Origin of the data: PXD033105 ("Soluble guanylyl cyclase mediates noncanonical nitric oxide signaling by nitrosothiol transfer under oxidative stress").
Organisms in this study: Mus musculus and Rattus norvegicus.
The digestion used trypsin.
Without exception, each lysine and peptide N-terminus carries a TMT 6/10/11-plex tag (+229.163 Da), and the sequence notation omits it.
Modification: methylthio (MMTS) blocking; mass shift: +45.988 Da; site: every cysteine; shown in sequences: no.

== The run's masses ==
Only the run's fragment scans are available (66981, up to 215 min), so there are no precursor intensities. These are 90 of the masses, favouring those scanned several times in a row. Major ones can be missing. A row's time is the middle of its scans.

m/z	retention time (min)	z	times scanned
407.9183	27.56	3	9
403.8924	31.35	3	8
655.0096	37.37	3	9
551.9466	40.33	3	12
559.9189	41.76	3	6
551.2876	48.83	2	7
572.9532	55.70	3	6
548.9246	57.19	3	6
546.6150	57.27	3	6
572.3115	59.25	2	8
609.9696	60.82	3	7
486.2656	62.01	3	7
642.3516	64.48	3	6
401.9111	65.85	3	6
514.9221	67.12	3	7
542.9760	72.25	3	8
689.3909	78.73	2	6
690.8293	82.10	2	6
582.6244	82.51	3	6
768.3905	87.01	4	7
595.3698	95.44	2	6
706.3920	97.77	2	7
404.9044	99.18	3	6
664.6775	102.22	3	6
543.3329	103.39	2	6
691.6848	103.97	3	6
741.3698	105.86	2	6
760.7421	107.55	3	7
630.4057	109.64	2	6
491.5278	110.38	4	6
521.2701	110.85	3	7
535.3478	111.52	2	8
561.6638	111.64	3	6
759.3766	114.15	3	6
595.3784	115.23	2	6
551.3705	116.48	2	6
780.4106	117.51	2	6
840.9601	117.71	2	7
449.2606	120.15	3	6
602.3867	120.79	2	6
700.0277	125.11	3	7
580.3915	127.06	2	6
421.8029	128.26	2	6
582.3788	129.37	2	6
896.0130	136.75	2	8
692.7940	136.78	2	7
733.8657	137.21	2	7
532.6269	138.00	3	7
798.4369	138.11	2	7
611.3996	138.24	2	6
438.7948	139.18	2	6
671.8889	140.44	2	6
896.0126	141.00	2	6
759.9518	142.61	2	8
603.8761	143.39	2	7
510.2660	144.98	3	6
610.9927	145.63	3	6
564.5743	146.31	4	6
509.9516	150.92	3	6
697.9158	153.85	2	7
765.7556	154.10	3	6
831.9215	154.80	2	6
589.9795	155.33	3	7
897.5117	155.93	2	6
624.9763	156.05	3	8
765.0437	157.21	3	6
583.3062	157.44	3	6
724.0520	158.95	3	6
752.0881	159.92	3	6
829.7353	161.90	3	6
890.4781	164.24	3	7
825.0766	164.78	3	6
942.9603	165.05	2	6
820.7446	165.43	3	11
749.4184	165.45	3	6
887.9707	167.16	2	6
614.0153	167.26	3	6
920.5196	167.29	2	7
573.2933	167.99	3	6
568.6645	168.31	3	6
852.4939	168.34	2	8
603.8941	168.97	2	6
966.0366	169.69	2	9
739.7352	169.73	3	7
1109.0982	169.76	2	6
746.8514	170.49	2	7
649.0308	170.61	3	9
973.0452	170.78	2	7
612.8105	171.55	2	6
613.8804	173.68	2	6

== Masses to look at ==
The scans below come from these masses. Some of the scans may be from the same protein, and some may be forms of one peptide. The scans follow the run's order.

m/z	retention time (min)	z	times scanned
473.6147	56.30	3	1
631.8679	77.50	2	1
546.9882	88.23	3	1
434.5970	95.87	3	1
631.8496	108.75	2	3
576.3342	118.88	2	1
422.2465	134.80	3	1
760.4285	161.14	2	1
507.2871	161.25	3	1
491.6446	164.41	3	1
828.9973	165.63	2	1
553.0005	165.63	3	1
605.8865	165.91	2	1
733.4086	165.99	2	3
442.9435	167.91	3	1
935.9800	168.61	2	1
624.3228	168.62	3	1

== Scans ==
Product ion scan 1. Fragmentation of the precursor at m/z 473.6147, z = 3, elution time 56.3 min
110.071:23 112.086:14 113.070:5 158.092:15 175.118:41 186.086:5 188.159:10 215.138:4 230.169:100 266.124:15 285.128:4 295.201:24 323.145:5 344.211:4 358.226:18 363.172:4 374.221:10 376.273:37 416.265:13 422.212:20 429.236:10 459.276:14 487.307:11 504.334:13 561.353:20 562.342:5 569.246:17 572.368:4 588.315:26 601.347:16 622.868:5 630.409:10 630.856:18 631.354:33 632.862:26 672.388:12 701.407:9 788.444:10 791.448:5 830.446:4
Sequence: QTEIEGKR
Chance of being right: 0.98
Source protein: Paralemmin A kinase anchor protein (Pakap, A0A8I6A5A3, Rattus norvegicus)
Annotation: imm(R-NH3) at 112.086, y(1)-NH3 at 158.092, y(1) at 175.118, cleaved tag at 230.169, y(3) 2+ at 295.201, b(1) at 358.226, y(5) 2+ at 416.265, b(2) at 459.276, y(3)-NH3 at 572.368, b(3) at 588.315, b(7) 2+ at 622.868, b(4) at 701.407, b(5) at 830.446

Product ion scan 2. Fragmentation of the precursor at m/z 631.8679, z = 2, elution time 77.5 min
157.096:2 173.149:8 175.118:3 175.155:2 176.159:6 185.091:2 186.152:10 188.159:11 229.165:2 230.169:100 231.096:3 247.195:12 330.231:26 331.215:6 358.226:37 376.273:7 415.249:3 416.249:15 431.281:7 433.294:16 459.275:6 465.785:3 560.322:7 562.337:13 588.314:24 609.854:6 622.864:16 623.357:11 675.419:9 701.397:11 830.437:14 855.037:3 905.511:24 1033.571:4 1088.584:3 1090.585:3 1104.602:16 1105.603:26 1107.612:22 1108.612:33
Against scan 1, the neutral mass is about 156.10 Da lighter. Recurring here: that scan's b(1), b(2), b(3), b(4) and b(5).
Sequence: QTEIEGK
Chance of being right: 0.99
Source protein: Paralemmin A kinase anchor protein (Pakap, A0A8I6A5A3, Rattus norvegicus)
Annotation: cleaved tag at 230.169, TE internal at 231.096, a(1) at 330.231, b(1) at 358.226, y(1) at 376.273, a(2) at 431.281, y(2) at 433.294, b(2) at 459.275, a(3) at 560.322, y(3) at 562.337, b(3) at 588.314, precursor-H2O 2+ at 622.864, precursor-NH3 2+ at 623.357, y(4) at 675.419, b(4) at 701.397, b(5) at 830.437, y(6) at 905.511

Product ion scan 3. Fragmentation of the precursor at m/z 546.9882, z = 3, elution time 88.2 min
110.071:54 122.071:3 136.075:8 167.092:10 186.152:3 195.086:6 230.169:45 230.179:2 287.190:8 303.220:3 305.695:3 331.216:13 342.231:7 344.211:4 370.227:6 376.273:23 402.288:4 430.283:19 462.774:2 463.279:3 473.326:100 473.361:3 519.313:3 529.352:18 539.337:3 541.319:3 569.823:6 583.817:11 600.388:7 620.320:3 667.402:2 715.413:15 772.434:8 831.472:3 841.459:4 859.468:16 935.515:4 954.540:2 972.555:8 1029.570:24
Sequence: TVVADGSLGHPK
Chance of being right: 0.99
Source protein: Paralemmin A kinase anchor protein (Pakap, A0A8I6A5A3, Rattus norvegicus)
Annotation: imm(H) at 110.071, GH-CO internal at 167.092, GH internal at 195.086, cleaved tag at 230.169, a(1) at 303.220, y(3) 2+ at 305.695, b(1) at 331.216, y(1) at 376.273, a(2) at 402.288, b(2) at 430.283, y(7) 2+ at 462.774, y(7) 2+ 13C at 463.279, y(2) at 473.326, b(3) at 529.352, b(10) 2+ at 583.817, b(4) at 600.388, y(4) at 667.402, b(5) at 715.413, b(6) at 772.434, a(7) at 831.472, b(7)-H2O at 841.459, b(7) at 859.468, b(8)-H2O at 954.540, b(8) at 972.555, b(9) at 1029.570

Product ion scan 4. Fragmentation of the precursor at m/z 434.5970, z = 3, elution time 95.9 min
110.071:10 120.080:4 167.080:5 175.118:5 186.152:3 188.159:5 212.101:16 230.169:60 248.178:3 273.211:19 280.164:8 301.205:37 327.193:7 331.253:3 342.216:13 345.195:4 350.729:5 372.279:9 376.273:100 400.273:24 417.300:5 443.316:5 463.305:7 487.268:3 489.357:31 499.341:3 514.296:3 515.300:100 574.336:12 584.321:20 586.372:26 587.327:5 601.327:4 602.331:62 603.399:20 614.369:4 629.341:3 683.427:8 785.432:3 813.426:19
Sequence: AVDSPNIK
Chance of being right: 0.99
Source protein: ATP-dependent RNA helicase DHX30 (Dhx30, Q5BJS0, Rattus norvegicus)
Annotation: PN internal at 212.101, cleaved tag at 230.169, a(1) at 273.211, b(1) at 301.205, y(4)-NH3 2+ at 342.216, y(4) 2+ at 350.729, a(2) at 372.279, y(1) at 376.273, b(2) at 400.273, y(2) at 489.357, b(3) at 515.300, a(4) at 574.336, b(4)-H2O at 584.321, y(3)-NH3 at 586.372, b(4) at 602.331, y(3) at 603.399, y(4)-NH3 at 683.427, a(6) at 785.432, b(6) at 813.426

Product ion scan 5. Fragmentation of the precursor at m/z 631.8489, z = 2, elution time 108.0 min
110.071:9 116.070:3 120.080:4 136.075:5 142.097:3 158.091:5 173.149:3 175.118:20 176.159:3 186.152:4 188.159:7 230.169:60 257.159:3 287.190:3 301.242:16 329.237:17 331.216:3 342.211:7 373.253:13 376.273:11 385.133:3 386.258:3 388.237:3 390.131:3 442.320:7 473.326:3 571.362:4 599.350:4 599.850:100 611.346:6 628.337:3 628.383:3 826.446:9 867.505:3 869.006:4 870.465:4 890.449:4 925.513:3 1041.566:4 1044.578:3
Sequence: VLEGM[Oxidation]DVVR
Chance of being right: 0.99
Source protein: Peptidyl-prolyl cis-trans isomerase B (Ppib, P24368, Rattus norvegicus)
Annotation: y(1)-NH3 at 158.091, y(1) at 175.118, cleaved tag at 230.169, y(2)-NH3 at 257.159, a(1) at 301.242, b(1) at 329.237, y(3) at 373.253, b(2) at 442.320, b(3) at 571.362, precursor-CH4SO 2+ at 599.850, y(6)-CH4SO at 628.337, b(4) at 628.383, b(6)-CH4SO at 826.446, y(8)-CH4SO at 870.465, b(6) at 890.449, b(7)-CH4SO at 925.513

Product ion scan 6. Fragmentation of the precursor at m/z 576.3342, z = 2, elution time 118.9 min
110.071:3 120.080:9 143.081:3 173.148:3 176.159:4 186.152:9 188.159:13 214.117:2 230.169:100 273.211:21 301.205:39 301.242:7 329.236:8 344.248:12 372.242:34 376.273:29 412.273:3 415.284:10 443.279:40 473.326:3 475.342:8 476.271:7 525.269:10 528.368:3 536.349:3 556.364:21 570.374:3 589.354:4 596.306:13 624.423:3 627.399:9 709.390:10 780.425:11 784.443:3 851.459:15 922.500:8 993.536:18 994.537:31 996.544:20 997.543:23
Sequence: AAALACK
Chance of being right: 0.99
Source protein: ATP-dependent RNA helicase DHX30 (Dhx30, Q5BJS0, Rattus norvegicus)
Annotation: AA internal at 143.081, cleaved tag at 230.169, a(1) at 273.211, b(1) at 301.205, a(2) at 344.248, b(2) at 372.242, y(1) at 376.273, a(3) at 415.284, b(3) at 443.279, y(2) at 525.269, a(4) at 528.368, b(4) at 556.364, y(3) at 596.306, b(5) at 627.399, y(4) at 709.390, y(5) at 780.425, y(6) at 851.459

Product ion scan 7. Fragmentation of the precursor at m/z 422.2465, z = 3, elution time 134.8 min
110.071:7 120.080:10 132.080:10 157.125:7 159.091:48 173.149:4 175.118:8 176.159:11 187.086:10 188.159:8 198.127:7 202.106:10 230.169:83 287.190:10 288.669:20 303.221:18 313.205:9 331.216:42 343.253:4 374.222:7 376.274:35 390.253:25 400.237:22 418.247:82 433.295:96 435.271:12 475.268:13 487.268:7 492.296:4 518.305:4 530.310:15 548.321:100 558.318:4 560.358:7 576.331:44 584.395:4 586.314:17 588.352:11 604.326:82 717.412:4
Sequence: TSWLDGK
Chance of being right: 0.99
Source protein: Peptidyl-prolyl cis-trans isomerase B (Ppib, P24368, Rattus norvegicus)
Annotation: imm(W) at 159.091, cleaved tag at 230.169, a(1) at 303.221, b(1) at 331.216, y(1) at 376.274, a(2) at 390.253, b(2)-H2O at 400.237, b(2) at 418.247, y(2) at 433.295, y(3)-H2O at 530.310, y(3) at 548.321, a(3) at 576.331, b(3)-H2O at 586.314, b(3) at 604.326, b(4) at 717.412

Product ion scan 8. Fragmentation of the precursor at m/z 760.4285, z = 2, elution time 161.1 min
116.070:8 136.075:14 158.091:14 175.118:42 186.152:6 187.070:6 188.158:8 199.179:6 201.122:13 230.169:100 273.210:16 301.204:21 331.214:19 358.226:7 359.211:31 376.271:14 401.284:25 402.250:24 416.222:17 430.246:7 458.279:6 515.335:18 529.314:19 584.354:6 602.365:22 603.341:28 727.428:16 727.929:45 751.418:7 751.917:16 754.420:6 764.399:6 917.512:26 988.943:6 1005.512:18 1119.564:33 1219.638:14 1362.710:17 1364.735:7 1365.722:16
Sequence: ATISLSDSDLLR
Chance of being right: 0.99
Source protein: ATP-dependent RNA helicase DHX30 (Dhx30, Q5BJS0, Rattus norvegicus)
Annotation: y(1)-NH3 at 158.091, y(1) at 175.118, IS internal at 201.122, cleaved tag at 230.169, a(1) at 273.210, b(1) at 301.204, y(3) at 401.284, b(2) at 402.250, b(3) at 515.335, b(4)-H2O at 584.354, b(4) at 602.365, y(5) at 603.341, precursor-H2O 2+ at 751.418, precursor-NH3 2+ at 751.917, b(7) at 917.512, y(9) at 1005.512, b(9) at 1119.564, y(11) at 1219.638

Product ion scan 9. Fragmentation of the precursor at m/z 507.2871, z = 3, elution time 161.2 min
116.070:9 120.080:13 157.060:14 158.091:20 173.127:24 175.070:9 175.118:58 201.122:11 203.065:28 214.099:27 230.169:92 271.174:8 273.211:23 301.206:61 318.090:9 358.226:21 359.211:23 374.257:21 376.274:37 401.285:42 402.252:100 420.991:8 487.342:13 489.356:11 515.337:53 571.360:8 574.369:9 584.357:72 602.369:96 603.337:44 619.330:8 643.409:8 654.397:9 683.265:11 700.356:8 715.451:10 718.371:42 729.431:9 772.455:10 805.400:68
The same neutral mass as scan 8, at another charge and at about the same time. Recurring here: scan 8's b(1), b(2), b(3), b(4), y(1), y(3) and y(5).
Sequence: ATISLSDSDLLR
Chance of being right: 0.99
Source protein: ATP-dependent RNA helicase DHX30 (Dhx30, Q5BJS0, Rattus norvegicus)
Annotation: y(1)-NH3 at 158.091, IS-CO internal at 173.127, SD-CO internal at 175.070, y(1) at 175.118, IS internal at 201.122, SD internal at 203.065, cleaved tag at 230.169, y(2)-NH3 at 271.174, a(1) at 273.211, b(1) at 301.206, DSD internal at 318.090, a(2) at 374.257, y(3) at 401.285, b(2) at 402.252, a(3) at 487.342, b(3) at 515.337, b(4)-H2O at 584.357, b(4) at 602.369, y(5) at 603.337, y(6)-H2O at 700.356, b(5) at 715.451, y(6) at 718.371, y(7) at 805.400

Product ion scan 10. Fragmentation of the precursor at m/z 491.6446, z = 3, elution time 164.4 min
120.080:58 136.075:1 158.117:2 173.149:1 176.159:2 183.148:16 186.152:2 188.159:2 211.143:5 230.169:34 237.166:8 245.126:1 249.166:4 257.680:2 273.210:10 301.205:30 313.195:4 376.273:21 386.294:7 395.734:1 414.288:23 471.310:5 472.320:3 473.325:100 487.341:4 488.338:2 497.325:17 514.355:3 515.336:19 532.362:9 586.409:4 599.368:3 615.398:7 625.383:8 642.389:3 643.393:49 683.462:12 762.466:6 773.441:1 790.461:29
Sequence: ALTQFPLPK
Chance of being right: 0.99
Source protein: ATP-dependent RNA helicase DHX30 (Dhx30, Q5BJS0, Rattus norvegicus)
Annotation: imm(F) at 120.080, PL-CO internal at 183.148, PL internal at 211.143, cleaved tag at 230.169, y(2) 2+ at 237.166, FP internal at 245.126, a(1) at 273.210, b(1) at 301.205, y(1) at 376.273, a(2) at 386.294, b(2) at 414.288, y(2) at 473.325, a(3) at 487.341, b(3)-H2O at 497.325, b(3) at 515.336, y(3) at 586.409, a(4) at 615.398, b(4)-H2O at 625.383, b(4) at 643.393, y(4) at 683.462, a(5) at 762.466, b(5)-NH3 at 773.441, b(5) at 790.461

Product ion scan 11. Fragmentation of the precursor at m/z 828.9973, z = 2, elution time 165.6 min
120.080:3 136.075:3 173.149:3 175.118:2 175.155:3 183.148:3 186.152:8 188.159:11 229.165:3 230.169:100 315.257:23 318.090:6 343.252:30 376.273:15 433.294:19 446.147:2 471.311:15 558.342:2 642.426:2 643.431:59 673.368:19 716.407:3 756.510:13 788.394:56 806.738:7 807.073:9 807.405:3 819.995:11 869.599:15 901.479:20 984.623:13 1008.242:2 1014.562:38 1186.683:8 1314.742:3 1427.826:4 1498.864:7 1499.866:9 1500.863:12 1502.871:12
Sequence: LQSDDILPLGK
Chance of being right: 0.99
Source protein: ATP-dependent RNA helicase DHX30 (Dhx30, Q5BJS0, Rattus norvegicus)
Annotation: cleaved tag at 230.169, a(1) at 315.257, SDD internal at 318.090, b(1) at 343.252, y(1) at 376.273, y(2) at 433.294, QSDD internal at 446.147, b(2) at 471.311, b(3) at 558.342, y(4) at 643.431, b(4) at 673.368, y(5) at 756.510, b(5) at 788.394, precursor-H2O 2+ at 819.995, y(6) at 869.599, b(6) at 901.479, y(7) at 984.623, b(7) at 1014.562, y(9) at 1186.683, y(10) at 1314.742

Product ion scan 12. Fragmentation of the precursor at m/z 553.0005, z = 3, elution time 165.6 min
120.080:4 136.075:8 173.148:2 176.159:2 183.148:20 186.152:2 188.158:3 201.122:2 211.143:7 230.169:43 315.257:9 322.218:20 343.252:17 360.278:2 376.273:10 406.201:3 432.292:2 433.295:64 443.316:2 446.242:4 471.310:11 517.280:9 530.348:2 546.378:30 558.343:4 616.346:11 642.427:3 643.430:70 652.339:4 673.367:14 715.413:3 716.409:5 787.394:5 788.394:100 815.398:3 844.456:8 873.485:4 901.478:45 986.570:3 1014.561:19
Same neutral mass as scan 11, in a different charge state and at about the same time. Shared peaks include scan 11's b(3), b(4), b(5), b(6), b(7), y(1), y(2) and y(4).
Sequence: LQSDDILPLGK
Chance of being right: 0.99
Source protein: ATP-dependent RNA helicase DHX30 (Dhx30, Q5BJS0, Rattus norvegicus)
Annotation: LP-CO internal at 183.148, LP internal at 211.143, cleaved tag at 230.169, a(1) at 315.257, y(4) 2+ at 322.218, b(1) at 343.252, y(1) at 376.273, y(2) at 433.295, a(2) at 443.316, b(2) at 471.310, a(3) at 530.348, y(3) at 546.378, b(3) at 558.343, y(4) at 643.430, b(4) at 673.367, b(5) at 788.394, a(6) at 873.485, b(6) at 901.478, a(7) at 986.570, b(7) at 1014.561
Probable second peptide in the scan: SEAVVEYVFSGSR, 3+, precursor 553.62. Ions: y(4) at 406.201, b(2) at 446.242, b(3) at 517.280, b(4) at 616.346, y(6) at 652.339, b(5) at 715.413, y(7) at 815.398, b(6) at 844.456

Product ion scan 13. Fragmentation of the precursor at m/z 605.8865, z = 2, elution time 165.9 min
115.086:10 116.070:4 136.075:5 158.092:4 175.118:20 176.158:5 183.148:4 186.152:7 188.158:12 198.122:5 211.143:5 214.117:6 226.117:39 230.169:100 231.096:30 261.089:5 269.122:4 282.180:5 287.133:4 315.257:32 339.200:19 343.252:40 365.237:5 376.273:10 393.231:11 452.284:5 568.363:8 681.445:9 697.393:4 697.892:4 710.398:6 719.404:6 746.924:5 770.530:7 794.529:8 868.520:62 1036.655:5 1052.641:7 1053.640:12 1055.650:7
Sequence: IPQLLLER
Chance of being right: 0.99
Source protein: ATP-dependent RNA helicase DHX30 (Dhx30, Q5BJS0, Rattus norvegicus)
Annotation: y(1)-NH3 at 158.092, y(1) at 175.118, cleaved tag at 230.169, y(2)-NH3 at 287.133, a(1) at 315.257, PQL internal at 339.200, b(1) at 343.252, PQLL internal at 452.284, b(3) at 568.363, b(4) at 681.445, b(5) at 794.529, y(7) at 868.520, b(7) at 1036.655

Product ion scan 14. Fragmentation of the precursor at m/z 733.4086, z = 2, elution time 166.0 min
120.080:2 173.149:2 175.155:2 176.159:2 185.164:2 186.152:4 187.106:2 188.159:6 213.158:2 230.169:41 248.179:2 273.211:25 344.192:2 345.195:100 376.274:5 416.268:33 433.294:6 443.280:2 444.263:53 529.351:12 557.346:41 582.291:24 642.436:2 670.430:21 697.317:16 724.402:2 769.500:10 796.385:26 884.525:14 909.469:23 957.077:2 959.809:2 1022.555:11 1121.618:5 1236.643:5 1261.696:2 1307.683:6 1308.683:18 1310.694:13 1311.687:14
Sequence: DVIIVDCGK
Chance of being right: 0.99
Source protein: Peptidyl-prolyl cis-trans isomerase B (Ppib, P24368, Rattus norvegicus)
Annotation: VI-CO internal at 185.164, VI internal at 213.158, cleaved tag at 230.169, b(1) at 345.195, y(1) at 376.274, a(2) at 416.268, y(2) at 433.294, b(2) at 444.263, a(3) at 529.351, b(3) at 557.346, y(3) at 582.291, a(4) at 642.436, b(4) at 670.430, y(4) at 697.317, precursor-H2O 2+ at 724.402, b(5) at 769.500, y(5) at 796.385, b(6) at 884.525, y(6) at 909.469, y(7) at 1022.555, y(8) at 1121.618

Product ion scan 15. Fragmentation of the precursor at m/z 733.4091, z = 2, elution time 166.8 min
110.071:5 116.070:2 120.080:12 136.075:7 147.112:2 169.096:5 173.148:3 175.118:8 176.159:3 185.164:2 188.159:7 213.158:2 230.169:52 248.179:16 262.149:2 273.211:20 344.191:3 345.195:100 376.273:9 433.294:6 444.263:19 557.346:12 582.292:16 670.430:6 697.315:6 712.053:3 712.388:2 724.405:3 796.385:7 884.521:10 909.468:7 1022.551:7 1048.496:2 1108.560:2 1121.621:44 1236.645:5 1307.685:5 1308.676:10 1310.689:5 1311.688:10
Same precursor as scan 14. The peaks in common include scan 14's y(1), y(2), y(3), y(4), y(5), y(6), y(7) and y(8).
Sequence: DVIIVDCGK
Chance of being right: 0.99
Source protein: Peptidyl-prolyl cis-trans isomerase B (Ppib, P24368, Rattus norvegicus)
Annotation: VI-CO internal at 185.164, VI internal at 213.158, cleaved tag at 230.169, b(1) at 345.195, y(1) at 376.273, y(2) at 433.294, b(2) at 444.263, b(3) at 557.346, y(3) at 582.292, b(4) at 670.430, y(4) at 697.315, precursor-H2O 2+ at 724.405, y(5) at 796.385, b(6) at 884.521, y(6) at 909.468, y(7) at 1022.551, y(8) at 1121.621

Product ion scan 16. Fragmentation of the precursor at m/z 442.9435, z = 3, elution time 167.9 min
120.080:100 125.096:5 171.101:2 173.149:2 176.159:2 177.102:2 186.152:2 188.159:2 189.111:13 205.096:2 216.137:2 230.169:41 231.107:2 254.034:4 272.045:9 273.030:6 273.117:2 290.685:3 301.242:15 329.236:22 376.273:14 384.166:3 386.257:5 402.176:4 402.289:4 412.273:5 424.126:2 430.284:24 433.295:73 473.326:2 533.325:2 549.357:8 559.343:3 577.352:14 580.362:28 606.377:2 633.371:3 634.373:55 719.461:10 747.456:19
Sequence: VTFGLFGK
Chance of being right: 0.99
Source protein: Peptidyl-prolyl cis-trans isomerase B (Ppib, P24368, Rattus norvegicus)
Annotation: imm(F) at 120.080, FG-CO internal at 177.102, FG internal at 205.096, cleaved tag at 230.169, y(3) 2+ at 290.685, a(1) at 301.242, b(1) at 329.236, y(1) at 376.273, a(2) at 402.289, b(2)-H2O at 412.273, b(2) at 430.284, y(2) at 433.295, a(3) at 549.357, b(3)-H2O at 559.343, b(3) at 577.352, y(3) at 580.362, a(4) at 606.377, b(4) at 634.373, a(5) at 719.461, b(5) at 747.456

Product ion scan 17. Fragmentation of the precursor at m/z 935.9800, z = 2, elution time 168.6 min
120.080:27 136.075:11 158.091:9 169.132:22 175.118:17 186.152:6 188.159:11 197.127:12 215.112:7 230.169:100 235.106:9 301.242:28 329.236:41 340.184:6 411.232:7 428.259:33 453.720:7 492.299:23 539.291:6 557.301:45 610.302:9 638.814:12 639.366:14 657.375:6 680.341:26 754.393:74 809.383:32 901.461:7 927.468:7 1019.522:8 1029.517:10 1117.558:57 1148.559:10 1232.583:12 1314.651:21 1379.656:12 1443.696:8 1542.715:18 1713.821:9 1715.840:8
Sequence: VYFDFQIGDEPVGR
Chance of being right: 0.99
Source protein: Peptidyl-prolyl cis-trans isomerase B (Ppib, P24368, Rattus norvegicus)
Annotation: imm(F) at 120.080, imm(Y) at 136.075, y(1)-NH3 at 158.091, PV-CO internal at 169.132, y(1) at 175.118, PV internal at 197.127, y(2)-NH3 at 215.112, cleaved tag at 230.169, a(1) at 301.242, b(1) at 329.236, y(4)-NH3 at 411.232, y(4) at 428.259, b(2) at 492.299, y(5)-H2O at 539.291, y(5) at 557.301, b(3) at 639.366, b(4) at 754.393, b(5) at 901.461, precursor-NH3 2+ at 927.468, b(6) at 1029.517, y(10) at 1117.558, y(11) at 1232.583, b(9) at 1314.651, y(12) at 1379.656, b(10) at 1443.696, y(13) at 1542.715

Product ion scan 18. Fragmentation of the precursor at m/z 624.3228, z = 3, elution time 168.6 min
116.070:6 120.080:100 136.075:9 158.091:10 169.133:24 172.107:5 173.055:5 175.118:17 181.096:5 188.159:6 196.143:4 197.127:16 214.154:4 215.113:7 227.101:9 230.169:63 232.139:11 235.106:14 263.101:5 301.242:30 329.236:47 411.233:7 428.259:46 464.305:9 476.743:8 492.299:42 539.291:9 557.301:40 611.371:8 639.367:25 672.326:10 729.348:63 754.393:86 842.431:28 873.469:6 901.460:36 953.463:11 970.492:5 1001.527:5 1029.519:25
The same neutral mass as scan 17, in a different charge state and at about the same time. Recurring here: that scan's b(2), b(3), b(4), b(5), b(6), y(1), y(4) and y(5).
Sequence: VYFDFQIGDEPVGR
Chance of being right: 0.99
Source protein: Peptidyl-prolyl cis-trans isomerase B (Ppib, P24368, Rattus norvegicus)
Annotation: imm(F) at 120.080, imm(Y) at 136.075, y(1)-NH3 at 158.091, PV-CO internal at 169.133, GD internal at 173.055, y(1) at 175.118, PV internal at 197.127, y(2)-NH3 at 215.113, EP internal at 227.101, cleaved tag at 230.169, y(2) at 232.139, FD-CO internal at 235.106, FD internal at 263.101, a(1) at 301.242, b(1) at 329.236, y(4)-NH3 at 411.233, y(4) at 428.259, a(2) at 464.305, y(9)-H2O 2+ at 476.743, b(2) at 492.299, y(5)-H2O at 539.291, y(5) at 557.301, a(3) at 611.371, b(3) at 639.367, y(6) at 672.326, y(7) at 729.348, b(4) at 754.393, y(8) at 842.431, a(5) at 873.469, b(5) at 901.460, y(9)-NH3 at 953.463, y(9) at 970.492, a(6) at 1001.527, b(6) at 1029.519

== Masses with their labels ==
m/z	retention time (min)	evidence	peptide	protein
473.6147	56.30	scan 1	QTEIEGKR	Pakap
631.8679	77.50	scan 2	QTEIEGK	Pakap
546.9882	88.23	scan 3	TVVADGSLGHPK	Pakap
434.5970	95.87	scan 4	AVDSPNIK	Dhx30
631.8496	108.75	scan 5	VLEGM[Oxidation]DVVR	Ppib
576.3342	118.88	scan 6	AAALACK	Dhx30
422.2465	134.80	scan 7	TSWLDGK	Ppib
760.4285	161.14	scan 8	ATISLSDSDLLR	Dhx30
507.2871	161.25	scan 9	ATISLSDSDLLR	Dhx30
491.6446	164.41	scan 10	ALTQFPLPK	Dhx30
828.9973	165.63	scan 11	LQSDDILPLGK	Dhx30
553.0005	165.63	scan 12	LQSDDILPLGK	Dhx30
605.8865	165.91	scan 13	IPQLLLER	Dhx30
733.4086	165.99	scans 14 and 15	DVIIVDCGK	Ppib
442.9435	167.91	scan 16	VTFGLFGK	Ppib
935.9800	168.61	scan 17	VYFDFQIGDEPVGR	Ppib
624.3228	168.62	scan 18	VYFDFQIGDEPVGR	Ppib

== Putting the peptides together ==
- Scans 1, 2 and 3: 3 peptides of Paralemmin A kinase anchor protein (Pakap, A0A8I6A5A3, Rattus norvegicus). These scans cover residues 23-30 and 221-232 of its 1299 residues.
- Scans 4, 6, 8, 9, 10, 11, 12 and 13: 6 peptides of ATP-dependent RNA helicase DHX30 (Dhx30, Q5BJS0, Rattus norvegicus). These scans cover residues 238-246, 304-310, 378-388, 467-474, 839-846 and 1116-1127 of its 1194 residues.
- Scans 5, 7, 14, 15, 16, 17 and 18: 5 peptides of Peptidyl-prolyl cis-trans isomerase B (Ppib, P24368, Rattus norvegicus). These scans cover residues 46-67, 159-165, 172-180 and 196-204 of its 216 residues.